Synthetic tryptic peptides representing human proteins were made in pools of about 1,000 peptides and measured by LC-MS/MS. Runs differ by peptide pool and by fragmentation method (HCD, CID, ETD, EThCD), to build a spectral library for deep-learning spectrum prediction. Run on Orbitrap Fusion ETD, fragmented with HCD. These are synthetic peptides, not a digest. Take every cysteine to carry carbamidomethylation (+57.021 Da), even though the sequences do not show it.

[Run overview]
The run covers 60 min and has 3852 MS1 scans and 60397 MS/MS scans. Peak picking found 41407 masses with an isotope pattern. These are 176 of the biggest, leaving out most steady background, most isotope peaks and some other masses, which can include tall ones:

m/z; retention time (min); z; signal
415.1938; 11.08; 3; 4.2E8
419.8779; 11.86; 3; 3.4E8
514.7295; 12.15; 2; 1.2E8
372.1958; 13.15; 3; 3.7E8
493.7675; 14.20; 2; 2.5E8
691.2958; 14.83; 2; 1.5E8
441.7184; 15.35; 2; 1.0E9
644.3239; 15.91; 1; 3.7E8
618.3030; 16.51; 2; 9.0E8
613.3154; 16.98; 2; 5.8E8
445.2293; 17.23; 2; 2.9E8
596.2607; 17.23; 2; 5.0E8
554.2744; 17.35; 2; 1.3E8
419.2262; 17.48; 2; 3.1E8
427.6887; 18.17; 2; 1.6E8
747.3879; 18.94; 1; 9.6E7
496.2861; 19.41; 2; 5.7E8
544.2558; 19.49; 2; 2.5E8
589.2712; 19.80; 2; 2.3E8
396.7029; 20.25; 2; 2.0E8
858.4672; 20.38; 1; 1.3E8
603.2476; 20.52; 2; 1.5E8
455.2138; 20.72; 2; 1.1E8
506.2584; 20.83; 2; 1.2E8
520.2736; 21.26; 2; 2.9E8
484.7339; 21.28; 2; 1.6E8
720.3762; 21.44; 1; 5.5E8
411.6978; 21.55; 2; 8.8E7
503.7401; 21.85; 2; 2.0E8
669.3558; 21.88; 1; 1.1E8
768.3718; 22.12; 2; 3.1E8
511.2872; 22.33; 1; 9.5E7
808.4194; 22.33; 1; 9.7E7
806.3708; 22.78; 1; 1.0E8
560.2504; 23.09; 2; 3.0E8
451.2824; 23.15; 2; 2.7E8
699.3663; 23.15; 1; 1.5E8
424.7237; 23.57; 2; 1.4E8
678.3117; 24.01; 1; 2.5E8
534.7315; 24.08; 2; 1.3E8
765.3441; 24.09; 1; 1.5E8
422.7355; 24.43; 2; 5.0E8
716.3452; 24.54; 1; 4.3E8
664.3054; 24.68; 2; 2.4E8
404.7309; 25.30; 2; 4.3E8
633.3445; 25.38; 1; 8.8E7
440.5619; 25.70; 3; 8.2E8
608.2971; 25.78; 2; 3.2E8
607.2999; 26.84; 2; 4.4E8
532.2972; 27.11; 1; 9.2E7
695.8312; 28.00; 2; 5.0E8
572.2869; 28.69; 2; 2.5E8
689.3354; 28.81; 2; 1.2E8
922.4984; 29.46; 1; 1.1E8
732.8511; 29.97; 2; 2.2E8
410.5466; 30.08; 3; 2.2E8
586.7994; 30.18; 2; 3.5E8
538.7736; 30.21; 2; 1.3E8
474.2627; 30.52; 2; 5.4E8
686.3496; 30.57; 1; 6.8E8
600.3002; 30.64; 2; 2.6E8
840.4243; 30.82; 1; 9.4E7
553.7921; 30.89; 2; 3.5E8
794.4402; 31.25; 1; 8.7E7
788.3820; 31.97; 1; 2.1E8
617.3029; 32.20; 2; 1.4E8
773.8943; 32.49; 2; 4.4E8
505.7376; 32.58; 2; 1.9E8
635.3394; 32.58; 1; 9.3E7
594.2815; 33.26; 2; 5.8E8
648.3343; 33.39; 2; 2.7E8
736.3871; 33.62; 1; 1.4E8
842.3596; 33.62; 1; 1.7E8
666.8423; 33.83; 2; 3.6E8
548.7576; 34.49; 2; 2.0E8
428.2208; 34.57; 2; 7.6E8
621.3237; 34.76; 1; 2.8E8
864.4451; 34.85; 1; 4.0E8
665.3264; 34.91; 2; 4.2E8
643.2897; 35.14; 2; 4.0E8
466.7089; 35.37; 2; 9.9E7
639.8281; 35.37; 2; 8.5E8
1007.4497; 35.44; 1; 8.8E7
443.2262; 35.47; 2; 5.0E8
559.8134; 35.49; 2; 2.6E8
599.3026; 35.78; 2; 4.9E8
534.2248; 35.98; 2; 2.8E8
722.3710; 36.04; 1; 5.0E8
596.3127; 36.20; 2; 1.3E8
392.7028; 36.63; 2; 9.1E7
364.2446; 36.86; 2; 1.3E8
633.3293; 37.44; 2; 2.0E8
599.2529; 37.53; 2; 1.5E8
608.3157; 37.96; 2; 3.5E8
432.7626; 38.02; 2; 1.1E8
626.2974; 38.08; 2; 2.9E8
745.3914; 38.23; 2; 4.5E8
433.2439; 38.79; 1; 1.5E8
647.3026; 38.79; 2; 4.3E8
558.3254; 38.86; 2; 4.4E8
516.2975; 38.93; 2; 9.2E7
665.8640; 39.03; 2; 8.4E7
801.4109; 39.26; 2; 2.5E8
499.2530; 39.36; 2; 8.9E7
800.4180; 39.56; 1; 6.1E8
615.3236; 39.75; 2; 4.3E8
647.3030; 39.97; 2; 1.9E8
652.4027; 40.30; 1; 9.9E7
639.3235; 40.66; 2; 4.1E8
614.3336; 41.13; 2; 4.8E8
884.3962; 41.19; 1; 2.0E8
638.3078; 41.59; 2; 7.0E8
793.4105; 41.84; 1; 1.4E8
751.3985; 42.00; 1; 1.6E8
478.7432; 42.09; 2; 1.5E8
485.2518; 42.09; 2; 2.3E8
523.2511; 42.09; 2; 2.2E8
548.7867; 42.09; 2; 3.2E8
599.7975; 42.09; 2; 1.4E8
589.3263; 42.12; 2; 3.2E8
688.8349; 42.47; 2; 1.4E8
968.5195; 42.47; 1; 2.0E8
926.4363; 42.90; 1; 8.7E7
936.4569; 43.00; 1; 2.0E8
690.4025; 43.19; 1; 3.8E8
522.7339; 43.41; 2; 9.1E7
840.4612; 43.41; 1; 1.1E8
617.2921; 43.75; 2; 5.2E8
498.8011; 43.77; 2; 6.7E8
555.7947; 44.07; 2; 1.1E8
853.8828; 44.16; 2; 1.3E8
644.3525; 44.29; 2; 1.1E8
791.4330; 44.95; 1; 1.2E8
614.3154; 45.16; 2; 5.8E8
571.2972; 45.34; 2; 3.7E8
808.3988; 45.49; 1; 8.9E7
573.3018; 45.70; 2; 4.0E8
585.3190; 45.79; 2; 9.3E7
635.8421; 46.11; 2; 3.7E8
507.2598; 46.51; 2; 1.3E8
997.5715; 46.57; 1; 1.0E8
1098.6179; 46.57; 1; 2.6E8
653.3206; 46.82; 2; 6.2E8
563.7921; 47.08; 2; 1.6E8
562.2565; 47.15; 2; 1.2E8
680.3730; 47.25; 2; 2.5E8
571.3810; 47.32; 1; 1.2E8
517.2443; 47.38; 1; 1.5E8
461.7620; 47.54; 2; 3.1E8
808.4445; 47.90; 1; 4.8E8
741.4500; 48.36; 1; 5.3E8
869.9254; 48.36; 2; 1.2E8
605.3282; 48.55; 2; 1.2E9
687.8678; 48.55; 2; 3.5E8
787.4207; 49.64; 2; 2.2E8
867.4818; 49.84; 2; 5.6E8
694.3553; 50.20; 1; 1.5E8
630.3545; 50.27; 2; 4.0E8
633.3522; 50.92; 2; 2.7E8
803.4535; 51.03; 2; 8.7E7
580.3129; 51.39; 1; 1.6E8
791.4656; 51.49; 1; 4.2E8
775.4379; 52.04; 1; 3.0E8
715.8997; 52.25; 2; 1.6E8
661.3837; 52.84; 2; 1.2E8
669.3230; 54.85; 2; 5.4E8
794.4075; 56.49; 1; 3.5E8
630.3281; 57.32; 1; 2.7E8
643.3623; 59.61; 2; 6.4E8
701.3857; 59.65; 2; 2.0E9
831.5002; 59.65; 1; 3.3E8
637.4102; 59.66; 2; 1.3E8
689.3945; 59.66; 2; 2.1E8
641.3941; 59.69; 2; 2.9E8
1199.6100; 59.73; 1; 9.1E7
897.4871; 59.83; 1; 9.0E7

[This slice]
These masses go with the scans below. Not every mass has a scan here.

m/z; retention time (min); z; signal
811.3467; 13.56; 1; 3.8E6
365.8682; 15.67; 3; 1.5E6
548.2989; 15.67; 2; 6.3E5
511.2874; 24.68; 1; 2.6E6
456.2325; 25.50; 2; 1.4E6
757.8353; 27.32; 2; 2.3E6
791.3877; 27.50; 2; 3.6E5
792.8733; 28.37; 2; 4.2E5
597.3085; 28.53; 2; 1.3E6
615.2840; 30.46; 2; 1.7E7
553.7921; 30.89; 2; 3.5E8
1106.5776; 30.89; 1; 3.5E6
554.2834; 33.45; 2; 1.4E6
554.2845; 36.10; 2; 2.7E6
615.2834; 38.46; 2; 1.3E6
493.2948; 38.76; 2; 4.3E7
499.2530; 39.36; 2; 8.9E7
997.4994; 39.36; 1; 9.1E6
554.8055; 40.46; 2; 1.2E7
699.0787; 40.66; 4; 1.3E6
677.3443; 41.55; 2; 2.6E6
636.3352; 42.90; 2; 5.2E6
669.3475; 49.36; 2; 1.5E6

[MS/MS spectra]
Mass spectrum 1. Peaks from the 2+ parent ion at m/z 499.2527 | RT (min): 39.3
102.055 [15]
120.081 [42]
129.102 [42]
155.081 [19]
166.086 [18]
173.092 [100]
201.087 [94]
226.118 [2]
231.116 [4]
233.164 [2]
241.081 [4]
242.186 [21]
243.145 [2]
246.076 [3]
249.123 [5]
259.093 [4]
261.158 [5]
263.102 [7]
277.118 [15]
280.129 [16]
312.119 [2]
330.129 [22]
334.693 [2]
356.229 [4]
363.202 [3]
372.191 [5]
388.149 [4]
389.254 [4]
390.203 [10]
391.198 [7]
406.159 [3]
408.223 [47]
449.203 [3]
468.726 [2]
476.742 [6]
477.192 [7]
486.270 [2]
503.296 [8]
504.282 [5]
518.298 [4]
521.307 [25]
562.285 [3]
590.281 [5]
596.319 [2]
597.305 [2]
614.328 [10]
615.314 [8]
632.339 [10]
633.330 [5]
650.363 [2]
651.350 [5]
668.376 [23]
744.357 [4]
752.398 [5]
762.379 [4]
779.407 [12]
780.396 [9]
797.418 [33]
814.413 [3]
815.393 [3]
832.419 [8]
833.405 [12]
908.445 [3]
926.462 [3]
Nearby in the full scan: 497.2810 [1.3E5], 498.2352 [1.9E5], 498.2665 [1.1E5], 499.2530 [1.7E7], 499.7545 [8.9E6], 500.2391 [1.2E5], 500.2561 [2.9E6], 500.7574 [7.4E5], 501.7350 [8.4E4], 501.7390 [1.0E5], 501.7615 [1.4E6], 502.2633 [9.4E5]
Matched peaks: 102.06 is imm E; 120.08 is imm F; 166.09 is y1; 173.09 is a2; 201.09 is b2; 241.08 is EE-H2O internal; 242.19 is LK internal; 243.15 is KN internal; 249.12 is EF-CO internal; 259.09 is EE internal; 261.16 is y4(2+); 263.10 is y2-NH3; 277.12 is EF internal; 280.13 is y2; 312.12 is b3-H2O; 330.13 is b3; 334.69 is y5(2+); 356.23 is LKN internal; 388.15 is EEF-H2O internal; 389.25 is FLK internal; 390.20 is y6-H2O(2+); 391.20 is y3-NH3; 406.16 is EEF internal; 408.22 is y3; 503.30 is y4-H2O; 504.28 is y4-NH3; 518.30 is EFLK internal; 521.31 is y4; 562.29 is a5; 590.28 is b5; 651.35 is y5-NH3; 668.38 is y5; 779.41 is y6-H2O; 780.40 is y6-NH3; 797.42 is y6; 814.41 is b7-H2O; 815.39 is b7-NH3; 832.42 is b7; 908.45 is y7-H2O; 926.46 is y7
Matches:
* AEEFLKNF (confidence 99%)

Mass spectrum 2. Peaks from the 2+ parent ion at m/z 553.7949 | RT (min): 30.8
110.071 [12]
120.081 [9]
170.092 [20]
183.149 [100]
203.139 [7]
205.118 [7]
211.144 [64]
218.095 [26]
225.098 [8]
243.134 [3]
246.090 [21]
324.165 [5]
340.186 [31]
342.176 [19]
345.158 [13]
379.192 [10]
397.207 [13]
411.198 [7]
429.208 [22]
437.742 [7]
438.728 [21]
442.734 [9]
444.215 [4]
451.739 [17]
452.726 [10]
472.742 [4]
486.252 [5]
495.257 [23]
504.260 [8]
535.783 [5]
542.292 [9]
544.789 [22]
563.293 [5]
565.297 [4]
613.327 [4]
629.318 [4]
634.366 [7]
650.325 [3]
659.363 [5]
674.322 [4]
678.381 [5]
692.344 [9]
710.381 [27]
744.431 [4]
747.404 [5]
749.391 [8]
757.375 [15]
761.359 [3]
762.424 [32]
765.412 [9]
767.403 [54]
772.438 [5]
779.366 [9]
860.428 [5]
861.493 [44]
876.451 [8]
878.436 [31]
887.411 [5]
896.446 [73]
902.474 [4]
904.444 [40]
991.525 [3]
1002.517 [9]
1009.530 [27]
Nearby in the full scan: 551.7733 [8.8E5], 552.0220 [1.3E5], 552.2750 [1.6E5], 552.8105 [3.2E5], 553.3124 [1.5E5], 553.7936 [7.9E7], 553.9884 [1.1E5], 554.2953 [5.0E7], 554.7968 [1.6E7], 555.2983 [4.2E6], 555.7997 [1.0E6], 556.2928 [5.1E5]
Matched peaks: 120.08 is imm F; 203.14 is y2; 218.10 is a2; 246.09 is b2; 345.16 is b3; 379.19 is b6(2+); 444.22 is b7-NH3(2+); 452.73 is b7(2+); 544.79 is precursor-H2O(2+); 629.32 is b5; 634.37 is y5; 757.38 is b6; 762.42 is y6; 861.49 is y7; 876.45 is a7; 887.41 is b7-NH3; 904.44 is b7
Matches:
* NMVQRQFIA (confidence 90%)

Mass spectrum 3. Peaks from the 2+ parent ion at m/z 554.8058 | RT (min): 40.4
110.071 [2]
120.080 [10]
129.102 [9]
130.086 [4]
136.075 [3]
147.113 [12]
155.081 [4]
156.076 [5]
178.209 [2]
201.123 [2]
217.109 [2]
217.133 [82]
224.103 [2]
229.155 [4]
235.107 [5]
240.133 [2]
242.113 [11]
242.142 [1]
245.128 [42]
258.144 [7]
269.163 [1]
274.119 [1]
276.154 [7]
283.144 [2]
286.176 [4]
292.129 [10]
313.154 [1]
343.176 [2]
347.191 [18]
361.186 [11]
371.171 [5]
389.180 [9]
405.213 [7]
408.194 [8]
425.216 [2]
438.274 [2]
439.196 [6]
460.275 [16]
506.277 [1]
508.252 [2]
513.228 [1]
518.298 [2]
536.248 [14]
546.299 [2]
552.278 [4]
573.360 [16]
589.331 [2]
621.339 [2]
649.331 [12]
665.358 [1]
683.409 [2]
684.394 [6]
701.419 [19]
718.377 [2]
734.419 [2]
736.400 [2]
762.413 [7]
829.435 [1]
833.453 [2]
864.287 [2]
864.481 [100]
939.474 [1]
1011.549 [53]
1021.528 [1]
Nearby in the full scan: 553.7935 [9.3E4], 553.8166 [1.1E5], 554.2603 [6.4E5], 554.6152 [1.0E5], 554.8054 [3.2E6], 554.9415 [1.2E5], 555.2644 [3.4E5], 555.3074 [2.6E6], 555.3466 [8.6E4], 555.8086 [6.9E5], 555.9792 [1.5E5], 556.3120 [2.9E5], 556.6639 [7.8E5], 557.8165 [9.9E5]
Matched peaks: 120.08 is imm F; 129.10 is y1-H2O; 130.09 is y1-NH3; 136.08 is imm Y; 147.11 is y1; 217.13 is a2; 245.13 is b2; 258.14 is y2-H2O; 276.15 is y2; 292.13 is YQ internal; 347.19 is y3; 405.21 is YQL internal; 408.19 is b3; 439.20 is FYQ internal; 460.28 is y4; 506.28 is y8(2+); 508.25 is a4; 518.30 is YQLL internal; 536.25 is b4; 552.28 is FYQL internal; 573.36 is y5; 621.34 is a5; 649.33 is b5; 683.41 is y6-H2O; 684.39 is y6-NH3; 701.42 is y6; 734.42 is a6; 762.41 is b6; 833.45 is b7; 864.48 is y7; 1011.55 is y8
Matches:
* PFYQLLAEK (confidence 99%)

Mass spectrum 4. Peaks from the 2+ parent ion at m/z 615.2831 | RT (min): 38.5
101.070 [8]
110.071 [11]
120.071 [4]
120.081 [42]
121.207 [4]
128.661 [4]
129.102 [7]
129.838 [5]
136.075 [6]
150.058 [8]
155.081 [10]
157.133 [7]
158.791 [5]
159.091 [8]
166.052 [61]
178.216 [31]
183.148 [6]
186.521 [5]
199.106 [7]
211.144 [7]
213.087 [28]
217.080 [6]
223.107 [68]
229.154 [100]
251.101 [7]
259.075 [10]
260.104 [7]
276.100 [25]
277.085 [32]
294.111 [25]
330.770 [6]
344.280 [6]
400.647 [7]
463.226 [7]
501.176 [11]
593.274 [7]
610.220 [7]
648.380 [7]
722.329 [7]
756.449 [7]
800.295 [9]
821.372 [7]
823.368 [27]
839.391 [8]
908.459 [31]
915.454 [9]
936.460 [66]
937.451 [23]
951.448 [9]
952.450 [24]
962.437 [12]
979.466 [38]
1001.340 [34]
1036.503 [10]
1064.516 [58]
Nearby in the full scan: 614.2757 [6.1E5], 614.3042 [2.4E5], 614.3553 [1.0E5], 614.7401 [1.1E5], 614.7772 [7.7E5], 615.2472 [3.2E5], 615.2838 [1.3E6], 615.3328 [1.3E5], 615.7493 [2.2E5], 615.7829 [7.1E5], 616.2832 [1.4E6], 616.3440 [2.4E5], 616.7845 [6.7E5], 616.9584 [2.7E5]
Matched peaks: 101.07 is imm Q; 136.08 is imm Y; 159.09 is imm W; 166.05 is y1; 223.11 is a2; 251.10 is b2; 276.10 is y2-H2O; 277.09 is y2-NH3; 294.11 is y2; 593.27 is b4; 722.33 is b5; 823.37 is b6; 908.46 is a7; 936.46 is b7; 962.44 is y7-NH3; 979.47 is y7; 1064.52 is b8
Matches:
* SYWRETLQM[Oxidation] (confidence 99%)

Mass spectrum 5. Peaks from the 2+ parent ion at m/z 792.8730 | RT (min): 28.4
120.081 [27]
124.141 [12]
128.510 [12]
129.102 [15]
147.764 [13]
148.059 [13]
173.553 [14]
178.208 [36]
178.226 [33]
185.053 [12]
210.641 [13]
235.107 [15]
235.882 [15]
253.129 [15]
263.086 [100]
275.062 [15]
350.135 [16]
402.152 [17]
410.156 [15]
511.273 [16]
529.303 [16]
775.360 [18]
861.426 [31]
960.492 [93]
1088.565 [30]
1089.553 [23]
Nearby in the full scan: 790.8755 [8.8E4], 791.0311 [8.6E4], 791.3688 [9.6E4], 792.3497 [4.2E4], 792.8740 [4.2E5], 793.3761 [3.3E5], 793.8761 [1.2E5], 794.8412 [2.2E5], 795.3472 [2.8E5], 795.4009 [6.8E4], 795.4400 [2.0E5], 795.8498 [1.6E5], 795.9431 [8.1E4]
Matched peaks: 120.08 is imm F; 148.06 is y1; 235.11 is SF internal; 263.09 is y2; 350.14 is SFD internal; 410.16 is y3; 529.30 is b5; 861.43 is b9; 960.49 is b10; 1088.57 is b11
Matches:
* KVSDVTSSGVQSFDE (confidence 99%)

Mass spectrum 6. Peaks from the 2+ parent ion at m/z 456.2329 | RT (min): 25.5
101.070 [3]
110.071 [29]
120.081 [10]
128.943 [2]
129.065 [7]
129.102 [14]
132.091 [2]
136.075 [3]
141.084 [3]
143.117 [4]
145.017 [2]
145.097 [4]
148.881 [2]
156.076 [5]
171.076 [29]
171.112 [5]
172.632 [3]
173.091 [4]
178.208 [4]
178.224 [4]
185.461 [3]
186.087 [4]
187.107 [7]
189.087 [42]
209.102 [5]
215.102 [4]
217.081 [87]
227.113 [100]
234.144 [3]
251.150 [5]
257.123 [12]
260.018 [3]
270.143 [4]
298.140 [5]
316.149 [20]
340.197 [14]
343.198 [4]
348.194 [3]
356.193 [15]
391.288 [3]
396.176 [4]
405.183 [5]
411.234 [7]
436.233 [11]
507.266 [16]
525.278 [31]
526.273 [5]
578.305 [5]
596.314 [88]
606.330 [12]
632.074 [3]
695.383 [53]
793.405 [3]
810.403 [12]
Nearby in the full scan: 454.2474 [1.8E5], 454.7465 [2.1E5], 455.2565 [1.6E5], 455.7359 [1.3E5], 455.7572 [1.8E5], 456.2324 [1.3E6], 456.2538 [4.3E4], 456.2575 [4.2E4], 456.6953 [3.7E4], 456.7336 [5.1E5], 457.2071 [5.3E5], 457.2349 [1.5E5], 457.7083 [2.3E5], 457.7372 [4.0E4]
Matched peaks: 110.07 is imm H; 143.12 is VA-CO internal; 171.11 is VA internal; 186.09 is AN internal; 187.11 is DV-CO internal; 189.09 is a2; 209.10 is y2-H2O; 215.10 is DV internal; 217.08 is b2; 227.11 is y2; 251.15 is IH internal; 257.12 is ANA internal; 298.14 is b3-H2O; 316.15 is b3; 340.20 is y3; 348.19 is y7(2+); 356.19 is VANA internal; 411.23 is y4; 525.28 is y5; 596.31 is y6; 695.38 is y7; 810.40 is y8
Matches:
* TDVANAIHA (confidence 99%)

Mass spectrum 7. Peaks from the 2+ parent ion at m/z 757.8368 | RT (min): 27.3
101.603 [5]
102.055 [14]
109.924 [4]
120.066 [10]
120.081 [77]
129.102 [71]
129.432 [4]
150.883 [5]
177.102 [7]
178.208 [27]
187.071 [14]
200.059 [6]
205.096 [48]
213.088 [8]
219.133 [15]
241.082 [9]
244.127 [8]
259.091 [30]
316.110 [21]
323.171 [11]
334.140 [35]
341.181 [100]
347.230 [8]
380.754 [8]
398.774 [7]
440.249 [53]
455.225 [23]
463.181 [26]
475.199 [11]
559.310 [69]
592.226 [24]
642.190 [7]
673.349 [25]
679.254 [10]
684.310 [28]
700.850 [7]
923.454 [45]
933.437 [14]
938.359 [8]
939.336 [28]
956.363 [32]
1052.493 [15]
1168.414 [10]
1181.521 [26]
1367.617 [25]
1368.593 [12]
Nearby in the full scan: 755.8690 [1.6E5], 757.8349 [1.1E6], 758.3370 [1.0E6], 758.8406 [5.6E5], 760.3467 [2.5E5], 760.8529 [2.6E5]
Matched peaks: 102.06 is y1-H2O; 120.07 is y1; 120.08 is imm F; 177.10 is a2; 187.07 is GE internal; 205.10 is b2; 213.09 is PD internal; 219.13 is y2; 241.08 is EE-H2O internal; 244.13 is DK internal; 259.09 is EE internal; 334.14 is b3; 341.18 is PDK internal; 347.23 is y3; 440.25 is PDKV internal; 455.23 is NPDK internal; 463.18 is b4; 559.31 is y5; 592.23 is b5; 673.35 is y6; 679.25 is b6; 684.31 is y12(2+); 923.45 is y8; 938.36 is b8-H2O; 939.34 is b8-NH3; 956.36 is b8; 1052.49 is y9; 1181.52 is y10; 1367.62 is y12
Matches:
* FGEEESYNPDKVT (confidence 99%)

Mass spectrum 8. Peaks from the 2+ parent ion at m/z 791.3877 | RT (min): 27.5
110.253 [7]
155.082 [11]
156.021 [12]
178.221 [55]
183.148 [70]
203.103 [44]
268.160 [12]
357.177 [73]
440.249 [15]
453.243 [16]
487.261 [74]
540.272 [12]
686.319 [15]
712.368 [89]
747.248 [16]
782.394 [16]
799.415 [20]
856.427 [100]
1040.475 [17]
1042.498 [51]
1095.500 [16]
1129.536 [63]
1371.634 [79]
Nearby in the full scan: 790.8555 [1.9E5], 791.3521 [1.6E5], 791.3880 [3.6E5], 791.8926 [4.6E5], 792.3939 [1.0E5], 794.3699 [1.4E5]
Matched peaks: 183.15 is a2; 268.16 is b3; 453.24 is b5; 487.26 is y5; 540.27 is b6; 686.32 is y14(2+); 712.37 is y7; 782.39 is precursor-H2O(2+); 799.42 is y8; 856.43 is y9; 1042.50 is y10; 1095.50 is b11; 1129.54 is y11; 1371.63 is y14
Matches:
* PLGGQSWGSPQPSRGA (confidence 90%)

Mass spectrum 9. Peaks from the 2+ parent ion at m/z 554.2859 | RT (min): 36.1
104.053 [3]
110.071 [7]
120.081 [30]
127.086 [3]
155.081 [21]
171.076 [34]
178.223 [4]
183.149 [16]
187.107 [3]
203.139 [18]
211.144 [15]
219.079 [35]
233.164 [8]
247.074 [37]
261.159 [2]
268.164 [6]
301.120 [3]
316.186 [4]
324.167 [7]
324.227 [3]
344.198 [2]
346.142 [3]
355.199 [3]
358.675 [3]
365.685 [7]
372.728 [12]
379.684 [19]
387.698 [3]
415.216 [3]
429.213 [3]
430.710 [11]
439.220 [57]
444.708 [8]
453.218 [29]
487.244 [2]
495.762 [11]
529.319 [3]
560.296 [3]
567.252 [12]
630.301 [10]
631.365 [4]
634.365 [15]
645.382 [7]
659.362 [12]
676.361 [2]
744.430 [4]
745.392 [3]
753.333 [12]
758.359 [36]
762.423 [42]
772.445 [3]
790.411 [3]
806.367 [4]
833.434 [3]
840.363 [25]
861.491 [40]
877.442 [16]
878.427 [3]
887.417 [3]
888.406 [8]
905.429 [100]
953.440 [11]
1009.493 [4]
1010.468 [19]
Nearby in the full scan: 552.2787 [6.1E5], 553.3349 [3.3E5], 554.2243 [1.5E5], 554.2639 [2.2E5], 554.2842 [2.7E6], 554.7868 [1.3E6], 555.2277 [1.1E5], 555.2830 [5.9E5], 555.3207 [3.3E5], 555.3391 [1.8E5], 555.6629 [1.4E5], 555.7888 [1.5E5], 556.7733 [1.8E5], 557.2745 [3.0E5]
Against scan 2, this peptide measures about 0.98 Da heavier. The peaks in common include scan 2's y2, y5, y6 and y7. Shifted by that mass, divided by the ion's charge: scan 2's b2 to 247.07, b3 to 346.14, b5 to 630.30, b6 to 758.36, b6(2+) to 379.68.
Matched peaks: 104.05 is imm M; 120.08 is imm F; 203.14 is y2; 219.08 is a2; 233.16 is FI-CO internal; 247.07 is b2; 261.16 is FI internal; 346.14 is b3; 379.68 is b6(2+); 444.71 is b7-NH3(2+); 453.22 is b7(2+); 560.30 is QRQF internal; 630.30 is b5; 634.37 is y5; 745.39 is y6-NH3; 758.36 is b6; 762.42 is y6; 861.49 is y7; 887.42 is b7-H2O; 888.41 is b7-NH3; 905.43 is b7
Matches:
* N[Deamidated]MVQRQFIA (confidence 99%)

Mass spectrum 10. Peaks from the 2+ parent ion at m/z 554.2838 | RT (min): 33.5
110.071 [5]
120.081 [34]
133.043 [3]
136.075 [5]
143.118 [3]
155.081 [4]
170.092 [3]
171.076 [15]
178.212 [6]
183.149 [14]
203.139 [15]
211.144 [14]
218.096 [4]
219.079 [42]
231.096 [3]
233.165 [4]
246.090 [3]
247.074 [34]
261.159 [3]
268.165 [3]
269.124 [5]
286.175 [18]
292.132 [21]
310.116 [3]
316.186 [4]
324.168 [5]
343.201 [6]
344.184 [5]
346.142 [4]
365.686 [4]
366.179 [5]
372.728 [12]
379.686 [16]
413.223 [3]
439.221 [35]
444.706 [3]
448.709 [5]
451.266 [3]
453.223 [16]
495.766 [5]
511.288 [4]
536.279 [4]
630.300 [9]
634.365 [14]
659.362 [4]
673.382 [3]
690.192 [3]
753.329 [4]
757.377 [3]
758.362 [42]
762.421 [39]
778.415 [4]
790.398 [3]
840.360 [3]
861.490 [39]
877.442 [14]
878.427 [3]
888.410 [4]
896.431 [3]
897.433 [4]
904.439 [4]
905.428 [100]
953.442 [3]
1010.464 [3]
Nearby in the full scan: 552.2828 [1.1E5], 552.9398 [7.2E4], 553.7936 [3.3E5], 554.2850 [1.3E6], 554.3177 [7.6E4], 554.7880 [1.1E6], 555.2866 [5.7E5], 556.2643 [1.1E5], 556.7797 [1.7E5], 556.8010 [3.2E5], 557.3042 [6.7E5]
Same precursor as scan 9, but 3 min earlier. The peaks in common include scan 9's b6, b6(2+), b7, b7(2+), y2, y5, y6 and y7.
Matched peaks: 120.08 is imm F; 203.14 is y2; 219.08 is a2; 233.17 is FI-CO internal; 247.07 is b2; 261.16 is FI internal; 346.14 is b3; 379.69 is b6(2+); 413.22 is QRQ internal; 444.71 is b7-NH3(2+); 453.22 is b7(2+); 630.30 is b5; 634.37 is y5; 758.36 is b6; 762.42 is y6; 861.49 is y7; 888.41 is b7-NH3; 905.43 is b7
Matches:
* N[Deamidated]MVQRQFIA (confidence 98%)

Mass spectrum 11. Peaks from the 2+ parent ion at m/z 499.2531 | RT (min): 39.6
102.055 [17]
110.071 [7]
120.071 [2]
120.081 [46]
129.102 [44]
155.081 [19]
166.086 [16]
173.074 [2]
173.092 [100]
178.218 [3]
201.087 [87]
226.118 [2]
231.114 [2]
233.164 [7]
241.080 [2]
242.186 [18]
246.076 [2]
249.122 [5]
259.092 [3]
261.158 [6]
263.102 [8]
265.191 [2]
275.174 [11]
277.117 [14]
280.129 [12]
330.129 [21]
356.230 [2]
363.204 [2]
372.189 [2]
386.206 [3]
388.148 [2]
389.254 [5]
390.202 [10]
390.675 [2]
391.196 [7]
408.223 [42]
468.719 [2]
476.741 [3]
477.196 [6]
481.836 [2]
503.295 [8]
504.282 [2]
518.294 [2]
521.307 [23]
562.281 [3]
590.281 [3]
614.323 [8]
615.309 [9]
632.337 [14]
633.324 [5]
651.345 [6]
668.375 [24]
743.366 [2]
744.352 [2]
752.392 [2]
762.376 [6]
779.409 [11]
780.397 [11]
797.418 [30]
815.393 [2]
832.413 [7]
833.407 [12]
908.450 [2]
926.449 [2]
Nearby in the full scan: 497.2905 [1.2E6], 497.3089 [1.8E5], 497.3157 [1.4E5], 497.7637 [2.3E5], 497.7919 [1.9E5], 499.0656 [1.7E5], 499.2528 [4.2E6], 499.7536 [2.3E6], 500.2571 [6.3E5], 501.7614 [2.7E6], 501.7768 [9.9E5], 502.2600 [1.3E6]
Same precursor as scan 1 and at about the same time. Shared peaks include scan 1's b7, y1, y2, y3, y4, y4(2+), y5 and y6.
Matched peaks: 102.06 is imm E; 120.08 is imm F; 166.09 is y1; 173.09 is a2; 201.09 is b2; 241.08 is EE-H2O internal; 242.19 is LK internal; 249.12 is EF-CO internal; 259.09 is EE internal; 261.16 is y4(2+); 263.10 is y2-NH3; 277.12 is EF internal; 280.13 is y2; 330.13 is b3; 356.23 is LKN internal; 372.19 is EFL-H2O internal; 389.25 is FLK internal; 390.20 is EFL internal; 391.20 is y3-NH3; 408.22 is y3; 477.20 is b4; 503.30 is y4-H2O; 504.28 is y4-NH3; 518.29 is EFLK internal; 521.31 is y4; 590.28 is b5; 651.35 is y5-NH3; 668.38 is y5; 779.41 is y6-H2O; 780.40 is y6-NH3; 797.42 is y6; 815.39 is b7-NH3; 832.41 is b7; 908.45 is y7-H2O
Matches:
* AEEFLKNF (confidence 99%)

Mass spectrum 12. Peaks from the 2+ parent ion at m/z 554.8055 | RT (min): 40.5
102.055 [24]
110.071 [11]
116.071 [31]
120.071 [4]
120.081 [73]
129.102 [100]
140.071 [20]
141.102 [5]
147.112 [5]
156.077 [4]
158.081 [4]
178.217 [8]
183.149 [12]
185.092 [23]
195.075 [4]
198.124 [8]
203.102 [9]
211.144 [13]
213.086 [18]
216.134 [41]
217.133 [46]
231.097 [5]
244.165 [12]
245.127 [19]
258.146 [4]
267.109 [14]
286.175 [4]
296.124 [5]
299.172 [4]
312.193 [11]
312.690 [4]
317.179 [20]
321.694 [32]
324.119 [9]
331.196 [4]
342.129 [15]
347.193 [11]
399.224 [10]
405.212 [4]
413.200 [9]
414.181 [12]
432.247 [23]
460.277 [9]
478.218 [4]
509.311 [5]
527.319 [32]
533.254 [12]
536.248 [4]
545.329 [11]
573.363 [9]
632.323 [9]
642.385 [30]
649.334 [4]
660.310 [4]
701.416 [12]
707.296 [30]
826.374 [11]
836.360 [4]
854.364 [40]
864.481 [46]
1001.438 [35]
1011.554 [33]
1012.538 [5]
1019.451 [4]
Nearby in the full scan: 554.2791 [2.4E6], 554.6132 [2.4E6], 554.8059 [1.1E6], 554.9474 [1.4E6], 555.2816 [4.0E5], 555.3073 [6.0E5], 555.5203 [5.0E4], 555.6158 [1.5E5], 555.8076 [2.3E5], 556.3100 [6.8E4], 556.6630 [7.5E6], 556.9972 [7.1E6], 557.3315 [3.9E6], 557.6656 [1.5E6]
The same precursor as scan 3 and at about the same time. The peaks in common include that scan's b5, y1, y3, y4, y5, y6, y7 and y8.
Matched peaks: 102.06 is imm E; 120.08 is imm F; 129.10 is y1-H2O; 147.11 is y1; 217.13 is a2; 245.13 is b2; 258.15 is y2-H2O; 347.19 is y3; 405.21 is YQL internal; 460.28 is y4; 536.25 is b4; 573.36 is y5; 649.33 is b5; 701.42 is y6; 864.48 is y7; 1011.55 is y8
Matches:
* PFYQLLAEK (confidence 99%)

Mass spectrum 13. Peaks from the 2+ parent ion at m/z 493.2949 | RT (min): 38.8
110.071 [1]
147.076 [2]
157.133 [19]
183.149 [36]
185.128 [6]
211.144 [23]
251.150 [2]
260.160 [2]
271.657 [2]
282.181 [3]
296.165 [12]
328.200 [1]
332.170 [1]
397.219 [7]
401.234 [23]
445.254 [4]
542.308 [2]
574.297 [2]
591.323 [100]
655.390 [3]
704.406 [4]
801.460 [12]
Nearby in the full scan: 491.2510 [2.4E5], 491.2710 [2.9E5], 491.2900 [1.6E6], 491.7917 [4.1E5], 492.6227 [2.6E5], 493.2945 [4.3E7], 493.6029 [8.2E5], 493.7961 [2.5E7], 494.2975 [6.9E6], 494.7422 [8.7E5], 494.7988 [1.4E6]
Matched peaks: 110.07 is imm H; 147.08 is y1; 157.13 is a2; 183.15 is LP-CO internal; 185.13 is b2; 211.14 is LP internal; 251.15 is HL internal; 260.16 is y2; 282.18 is b3; 296.17 is y5(2+); 332.17 is PPH internal; 397.22 is y3; 401.23 is y7(2+); 445.25 is LPPH internal; 542.31 is PLPPH internal; 574.30 is y5-NH3; 591.32 is y5; 655.39 is PLPPHL internal; 704.41 is y6; 801.46 is y7
Matches:
* ALPLPPHLQ (confidence 99%)

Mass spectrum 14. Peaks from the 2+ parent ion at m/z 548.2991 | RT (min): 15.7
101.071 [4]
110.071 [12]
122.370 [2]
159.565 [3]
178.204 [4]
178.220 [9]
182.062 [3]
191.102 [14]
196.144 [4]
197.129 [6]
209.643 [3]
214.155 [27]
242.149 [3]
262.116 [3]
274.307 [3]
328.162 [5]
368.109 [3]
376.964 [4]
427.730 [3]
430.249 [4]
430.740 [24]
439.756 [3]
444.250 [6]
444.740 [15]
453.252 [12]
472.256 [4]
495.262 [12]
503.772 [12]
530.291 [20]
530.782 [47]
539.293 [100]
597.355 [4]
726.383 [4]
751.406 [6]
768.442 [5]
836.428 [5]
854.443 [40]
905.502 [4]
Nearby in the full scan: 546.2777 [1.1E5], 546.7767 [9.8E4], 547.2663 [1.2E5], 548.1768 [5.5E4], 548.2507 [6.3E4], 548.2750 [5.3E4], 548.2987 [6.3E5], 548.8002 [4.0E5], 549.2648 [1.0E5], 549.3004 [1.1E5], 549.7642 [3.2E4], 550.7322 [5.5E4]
Matched peaks: 101.07 is a1; 110.07 is imm H; 191.10 is y2; 214.16 is a2; 242.15 is b2; 328.16 is y3; 427.73 is y7(2+); 444.25 is b7-H2O(2+); 444.74 is b7-NH3(2+); 453.25 is b7(2+); 495.26 is b8-NH3(2+); 503.77 is b8(2+); 539.29 is precursor-H2O(2+); 597.36 is y5; 726.38 is y6; 751.41 is b6-NH3; 768.44 is b6; 836.43 is y7-H2O; 854.44 is y7; 905.50 is b7
Matches:
* QIQERLHTA (confidence 99%)

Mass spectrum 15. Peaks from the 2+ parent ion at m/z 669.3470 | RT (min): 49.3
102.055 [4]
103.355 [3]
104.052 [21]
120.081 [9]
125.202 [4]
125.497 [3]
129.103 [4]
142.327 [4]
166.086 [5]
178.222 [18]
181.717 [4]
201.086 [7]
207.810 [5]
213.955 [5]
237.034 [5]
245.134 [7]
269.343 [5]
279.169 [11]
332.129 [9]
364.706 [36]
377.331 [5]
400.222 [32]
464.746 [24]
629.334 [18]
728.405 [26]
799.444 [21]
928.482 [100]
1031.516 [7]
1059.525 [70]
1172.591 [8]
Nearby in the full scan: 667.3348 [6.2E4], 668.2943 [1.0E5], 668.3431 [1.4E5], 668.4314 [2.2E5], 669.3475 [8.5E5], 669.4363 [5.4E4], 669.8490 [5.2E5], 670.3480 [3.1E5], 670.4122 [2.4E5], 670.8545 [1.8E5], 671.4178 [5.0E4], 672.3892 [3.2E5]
Matched peaks: 102.06 is imm E; 104.05 is imm M; 120.08 is imm F; 166.09 is y1; 201.09 is AE internal; 279.17 is y2; 332.13 is AEM internal; 364.71 is b7(2+); 400.22 is b8(2+); 464.75 is b9(2+); 629.33 is b6; 728.41 is b7; 799.44 is b8; 928.48 is b9; 1059.53 is b10; 1172.59 is b11
Matches:
* RSSAQVVAEMLF (confidence 99%)

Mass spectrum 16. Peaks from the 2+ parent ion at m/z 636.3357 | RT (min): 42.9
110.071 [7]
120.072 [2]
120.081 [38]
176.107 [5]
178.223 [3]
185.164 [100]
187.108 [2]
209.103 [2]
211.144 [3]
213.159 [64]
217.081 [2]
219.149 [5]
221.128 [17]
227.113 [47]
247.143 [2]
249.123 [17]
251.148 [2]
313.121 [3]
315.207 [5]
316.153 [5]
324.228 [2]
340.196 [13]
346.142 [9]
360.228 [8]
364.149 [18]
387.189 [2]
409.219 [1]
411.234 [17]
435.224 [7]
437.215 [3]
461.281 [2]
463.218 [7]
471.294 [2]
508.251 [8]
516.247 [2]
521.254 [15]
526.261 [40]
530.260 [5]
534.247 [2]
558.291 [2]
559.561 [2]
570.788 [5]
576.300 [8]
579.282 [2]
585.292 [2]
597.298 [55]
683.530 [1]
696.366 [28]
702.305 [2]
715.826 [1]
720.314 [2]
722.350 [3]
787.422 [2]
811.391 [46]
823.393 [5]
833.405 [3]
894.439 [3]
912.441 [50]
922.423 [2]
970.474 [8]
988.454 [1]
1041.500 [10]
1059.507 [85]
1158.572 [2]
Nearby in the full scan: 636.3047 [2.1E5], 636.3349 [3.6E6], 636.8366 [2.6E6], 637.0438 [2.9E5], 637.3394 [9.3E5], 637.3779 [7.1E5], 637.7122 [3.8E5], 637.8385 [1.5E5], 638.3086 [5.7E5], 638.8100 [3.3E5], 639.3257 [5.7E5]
Against scan 6, the neutral mass is about 360.21 Da heavier. Recurring here: scan 6's y2, y3 and y4.
Matched peaks: 110.07 is imm H; 120.08 is imm F; 185.16 is a2; 209.10 is y2-H2O; 213.16 is b2; 217.08 is TD internal; 219.15 is VF-CO internal; 221.13 is FT-CO internal; 227.11 is y2; 247.14 is VF internal; 249.12 is FT internal; 251.15 is IH internal; 340.20 is y3; 360.23 is b3; 364.15 is FTD internal; 387.19 is TDVA internal; 411.23 is y4; 437.22 is N[Deamidated]AIH internal; 463.22 is VFTD internal; 521.25 is y10-H2O(2+); 526.26 is y5; 530.26 is y10(2+); 558.29 is b5-H2O; 570.79 is y11-H2O(2+); 576.30 is b5; 597.30 is y6; 696.37 is y7; 811.39 is y8; 912.44 is y9; 1041.50 is y10-H2O; 1059.51 is y10; 1158.57 is y11
Matches:
* LVFTDVAN[Deamidated]AIHA (confidence 99%)

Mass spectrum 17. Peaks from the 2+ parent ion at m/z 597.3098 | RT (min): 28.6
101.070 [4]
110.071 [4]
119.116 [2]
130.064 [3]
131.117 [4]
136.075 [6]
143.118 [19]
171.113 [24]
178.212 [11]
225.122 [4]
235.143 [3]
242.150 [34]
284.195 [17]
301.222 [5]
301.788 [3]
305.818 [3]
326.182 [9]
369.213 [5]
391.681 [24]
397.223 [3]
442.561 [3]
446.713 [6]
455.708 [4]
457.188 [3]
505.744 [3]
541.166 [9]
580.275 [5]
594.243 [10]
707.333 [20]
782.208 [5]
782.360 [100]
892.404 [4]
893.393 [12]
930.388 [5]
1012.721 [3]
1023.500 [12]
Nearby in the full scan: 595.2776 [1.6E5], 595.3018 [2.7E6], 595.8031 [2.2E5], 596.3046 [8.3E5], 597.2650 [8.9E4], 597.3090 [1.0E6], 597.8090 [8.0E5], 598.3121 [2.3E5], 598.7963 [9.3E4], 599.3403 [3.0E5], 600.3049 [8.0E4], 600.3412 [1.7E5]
Matched peaks: 101.07 is imm Q; 110.07 is imm H; 143.12 is a2; 171.11 is b2; 242.15 is LQ internal; 284.20 is b3; 326.18 is y3; 391.68 is y7(2+); 397.22 is y4; 455.71 is y8(2+); 457.19 is PCQA internal; 594.24 is PCQAH internal; 782.36 is y7; 893.39 is y8-NH3; 1023.50 is y9
Matches:
* AVLQPCQAHLG (confidence 99%)

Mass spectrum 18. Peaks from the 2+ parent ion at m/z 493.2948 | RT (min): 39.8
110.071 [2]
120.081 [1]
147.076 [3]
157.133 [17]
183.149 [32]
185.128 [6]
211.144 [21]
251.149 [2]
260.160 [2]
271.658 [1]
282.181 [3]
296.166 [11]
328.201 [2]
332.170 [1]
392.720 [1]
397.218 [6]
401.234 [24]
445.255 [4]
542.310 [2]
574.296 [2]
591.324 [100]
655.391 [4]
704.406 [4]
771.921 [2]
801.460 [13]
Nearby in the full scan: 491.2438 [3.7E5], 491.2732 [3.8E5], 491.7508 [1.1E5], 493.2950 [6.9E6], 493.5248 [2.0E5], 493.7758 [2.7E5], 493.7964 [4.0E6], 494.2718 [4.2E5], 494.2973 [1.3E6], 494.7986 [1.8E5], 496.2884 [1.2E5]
Same precursor as scan 13. The peaks in common include scan 13's y1, y2, y3, y5, y5(2+), y6, y7 and y7(2+).
Matched peaks: 110.07 is imm H; 147.08 is y1; 157.13 is a2; 183.15 is LP-CO internal; 185.13 is b2; 211.14 is LP internal; 251.15 is HL internal; 260.16 is y2; 282.18 is b3; 296.17 is y5(2+); 332.17 is PPH internal; 392.72 is y7-NH3(2+); 397.22 is y3; 401.23 is y7(2+); 445.26 is LPPH internal; 542.31 is PLPPH internal; 574.30 is y5-NH3; 591.32 is y5; 655.39 is PLPPHL internal; 704.41 is y6; 801.46 is y7
Matches:
* ALPLPPHLQ (confidence 99%)

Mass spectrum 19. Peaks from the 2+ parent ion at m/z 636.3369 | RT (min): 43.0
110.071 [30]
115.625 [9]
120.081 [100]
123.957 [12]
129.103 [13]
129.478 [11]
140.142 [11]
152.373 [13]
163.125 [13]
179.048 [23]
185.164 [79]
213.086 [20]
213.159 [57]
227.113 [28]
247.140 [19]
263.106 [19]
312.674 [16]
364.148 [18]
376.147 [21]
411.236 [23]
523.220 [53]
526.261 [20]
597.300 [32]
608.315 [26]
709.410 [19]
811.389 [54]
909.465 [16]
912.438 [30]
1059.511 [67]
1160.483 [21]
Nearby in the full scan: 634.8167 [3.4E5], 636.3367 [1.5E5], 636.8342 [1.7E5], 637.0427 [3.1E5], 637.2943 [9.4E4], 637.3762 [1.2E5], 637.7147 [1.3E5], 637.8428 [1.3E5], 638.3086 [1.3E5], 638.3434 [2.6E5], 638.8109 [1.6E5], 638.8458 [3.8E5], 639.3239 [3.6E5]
Same precursor as scan 16 and at about the same time. Shared peaks include scan 16's b2, y2, y4, y5, y6, y8, y9 and y10.
Matched peaks: 110.07 is imm H; 120.08 is imm F; 185.16 is a2; 213.16 is b2; 227.11 is y2; 364.15 is FTD internal; 411.24 is y4; 526.26 is y5; 597.30 is y6; 811.39 is y8; 912.44 is y9; 1059.51 is y10
Matches:
* LVFTDVAN[Deamidated]AIHA (confidence 98%)

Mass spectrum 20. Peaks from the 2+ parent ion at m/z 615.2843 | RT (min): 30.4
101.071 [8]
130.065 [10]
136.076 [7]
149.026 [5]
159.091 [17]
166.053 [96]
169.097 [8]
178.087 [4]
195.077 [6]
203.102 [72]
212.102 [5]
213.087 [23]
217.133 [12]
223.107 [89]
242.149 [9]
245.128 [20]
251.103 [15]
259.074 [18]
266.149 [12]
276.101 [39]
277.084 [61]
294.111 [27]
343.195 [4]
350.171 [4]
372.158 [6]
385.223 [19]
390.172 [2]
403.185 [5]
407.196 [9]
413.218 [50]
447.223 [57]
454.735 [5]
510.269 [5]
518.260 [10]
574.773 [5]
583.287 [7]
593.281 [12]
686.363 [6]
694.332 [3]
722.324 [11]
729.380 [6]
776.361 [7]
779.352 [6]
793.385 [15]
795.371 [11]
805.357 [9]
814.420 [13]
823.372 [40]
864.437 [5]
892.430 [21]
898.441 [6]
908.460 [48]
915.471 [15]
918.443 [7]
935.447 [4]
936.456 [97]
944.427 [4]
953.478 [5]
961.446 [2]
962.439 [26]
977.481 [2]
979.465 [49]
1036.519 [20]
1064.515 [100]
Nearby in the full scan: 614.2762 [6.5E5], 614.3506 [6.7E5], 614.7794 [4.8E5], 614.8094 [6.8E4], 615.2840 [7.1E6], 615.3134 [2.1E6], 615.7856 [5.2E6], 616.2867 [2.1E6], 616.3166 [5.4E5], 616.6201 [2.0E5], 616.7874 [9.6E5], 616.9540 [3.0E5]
Same precursor as scan 4, but 8 min earlier. Recurring here: that scan's b4, b5, b6, b7, b8, y1, y2 and y7.
Matched peaks: 101.07 is imm Q; 136.08 is imm Y; 159.09 is imm W; 166.05 is y1; 223.11 is a2; 242.15 is LQ internal; 251.10 is b2; 276.10 is y2-H2O; 277.08 is y2-NH3; 294.11 is y2; 343.20 is y3-CH4SO; 390.17 is y3-NH3; 403.19 is b6-H2O(2+); 407.20 is y3; 583.29 is precursor-CH4SO(2+); 593.28 is b4; 694.33 is a5; 722.32 is b5; 776.36 is y6-NH3; 793.39 is y6; 805.36 is b6-H2O; 823.37 is b6; 908.46 is a7; 915.47 is y7-CH4SO; 918.44 is b7-H2O; 936.46 is b7; 961.45 is y7-H2O; 962.44 is y7-NH3; 979.47 is y7; 1036.52 is a8; 1064.52 is b8
Matches:
* SYWRETLQM[Oxidation] (confidence 99%)

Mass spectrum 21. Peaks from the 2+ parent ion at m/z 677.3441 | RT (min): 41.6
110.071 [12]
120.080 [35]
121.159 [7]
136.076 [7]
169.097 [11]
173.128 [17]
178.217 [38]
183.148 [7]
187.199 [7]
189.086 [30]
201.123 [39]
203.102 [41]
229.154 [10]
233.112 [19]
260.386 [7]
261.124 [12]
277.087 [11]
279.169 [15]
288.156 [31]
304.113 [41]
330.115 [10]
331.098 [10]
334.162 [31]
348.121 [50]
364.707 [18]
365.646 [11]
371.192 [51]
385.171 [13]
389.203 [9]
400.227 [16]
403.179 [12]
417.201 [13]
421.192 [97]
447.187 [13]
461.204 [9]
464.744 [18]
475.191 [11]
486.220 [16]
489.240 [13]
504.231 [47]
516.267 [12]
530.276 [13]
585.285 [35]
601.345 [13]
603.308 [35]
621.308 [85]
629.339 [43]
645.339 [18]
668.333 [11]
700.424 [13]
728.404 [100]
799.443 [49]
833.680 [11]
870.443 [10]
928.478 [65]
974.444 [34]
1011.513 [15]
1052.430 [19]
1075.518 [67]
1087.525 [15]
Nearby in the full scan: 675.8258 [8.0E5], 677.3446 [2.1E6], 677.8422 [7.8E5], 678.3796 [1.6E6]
Relative to scan 15, this peptide measures about 15.99 Da heavier. Recurring here: scan 15's b6, b7, b7(2+), b8, b8(2+), b9, b9(2+) and y2. Moved by the same mass: scan 15's b10 to 1075.52.
Matched peaks: 120.08 is imm F; 279.17 is y2; 348.12 is AEM[Oxidation] internal; 364.71 is b7(2+); 400.23 is b8(2+); 461.20 is AEM[Oxidation]L internal; 464.74 is b9(2+); 530.28 is b5; 601.35 is a6; 629.34 is b6; 668.33 is precursor-H2O(2+); 728.40 is b7; 799.44 is b8; 928.48 is b9; 1075.52 is b10
Matches:
* RSSAQVVAEM[Oxidation]LF (confidence 99%)

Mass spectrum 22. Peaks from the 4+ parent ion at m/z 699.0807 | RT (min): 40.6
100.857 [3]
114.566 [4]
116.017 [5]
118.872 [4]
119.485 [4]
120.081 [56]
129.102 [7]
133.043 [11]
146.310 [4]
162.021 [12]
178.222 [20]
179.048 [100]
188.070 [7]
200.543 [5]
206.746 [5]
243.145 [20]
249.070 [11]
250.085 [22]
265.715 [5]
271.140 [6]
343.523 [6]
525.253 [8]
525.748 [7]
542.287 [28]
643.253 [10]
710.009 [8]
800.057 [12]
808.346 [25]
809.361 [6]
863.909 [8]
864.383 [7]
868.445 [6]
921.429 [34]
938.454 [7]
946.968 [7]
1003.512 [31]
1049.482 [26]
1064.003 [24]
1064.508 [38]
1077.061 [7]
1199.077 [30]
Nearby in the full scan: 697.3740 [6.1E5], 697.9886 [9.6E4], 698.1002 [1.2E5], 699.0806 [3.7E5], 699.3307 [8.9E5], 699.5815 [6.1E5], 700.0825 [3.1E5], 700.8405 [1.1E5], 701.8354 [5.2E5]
Matched peaks: 120.08 is imm F; 133.04 is imm C(cam); 179.05 is y1; 243.15 is a4; 250.09 is y2; 271.14 is b4; 938.45 is b20-NH3(2+); 946.97 is b20(2+); 1003.51 is b21(2+); 1199.08 is b24(2+)
Matches:
* GGGVSSLLPNHHHPHGPPGGLFEDFAC (confidence 90%)

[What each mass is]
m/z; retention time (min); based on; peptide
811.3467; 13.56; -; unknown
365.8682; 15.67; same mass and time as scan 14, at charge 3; QIQERLHTA
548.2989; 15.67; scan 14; QIQERLHTA
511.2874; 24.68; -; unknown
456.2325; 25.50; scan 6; TDVANAIHA
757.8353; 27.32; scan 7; FGEEESYNPDKVT
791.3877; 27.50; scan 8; PLGGQSWGSPQPSRGA
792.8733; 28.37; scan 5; KVSDVTSSGVQSFDE
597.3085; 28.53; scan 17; AVLQPCQAHLG
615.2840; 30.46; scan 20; SYWRETLQM[Oxidation]
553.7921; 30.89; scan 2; NMVQRQFIA
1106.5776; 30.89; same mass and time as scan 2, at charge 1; NMVQRQFIA
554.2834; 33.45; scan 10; N[Deamidated]MVQRQFIA
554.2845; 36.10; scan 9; N[Deamidated]MVQRQFIA
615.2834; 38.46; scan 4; SYWRETLQM[Oxidation]
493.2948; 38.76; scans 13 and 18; ALPLPPHLQ
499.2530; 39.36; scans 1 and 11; AEEFLKNF
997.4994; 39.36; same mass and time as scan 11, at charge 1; AEEFLKNF
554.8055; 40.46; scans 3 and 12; PFYQLLAEK
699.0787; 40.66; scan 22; GGGVSSLLPNHHHPHGPPGGLFEDFAC
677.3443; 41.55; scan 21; RSSAQVVAEM[Oxidation]LF
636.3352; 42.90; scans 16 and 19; LVFTDVAN[Deamidated]AIHA
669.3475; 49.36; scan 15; RSSAQVVAEMLF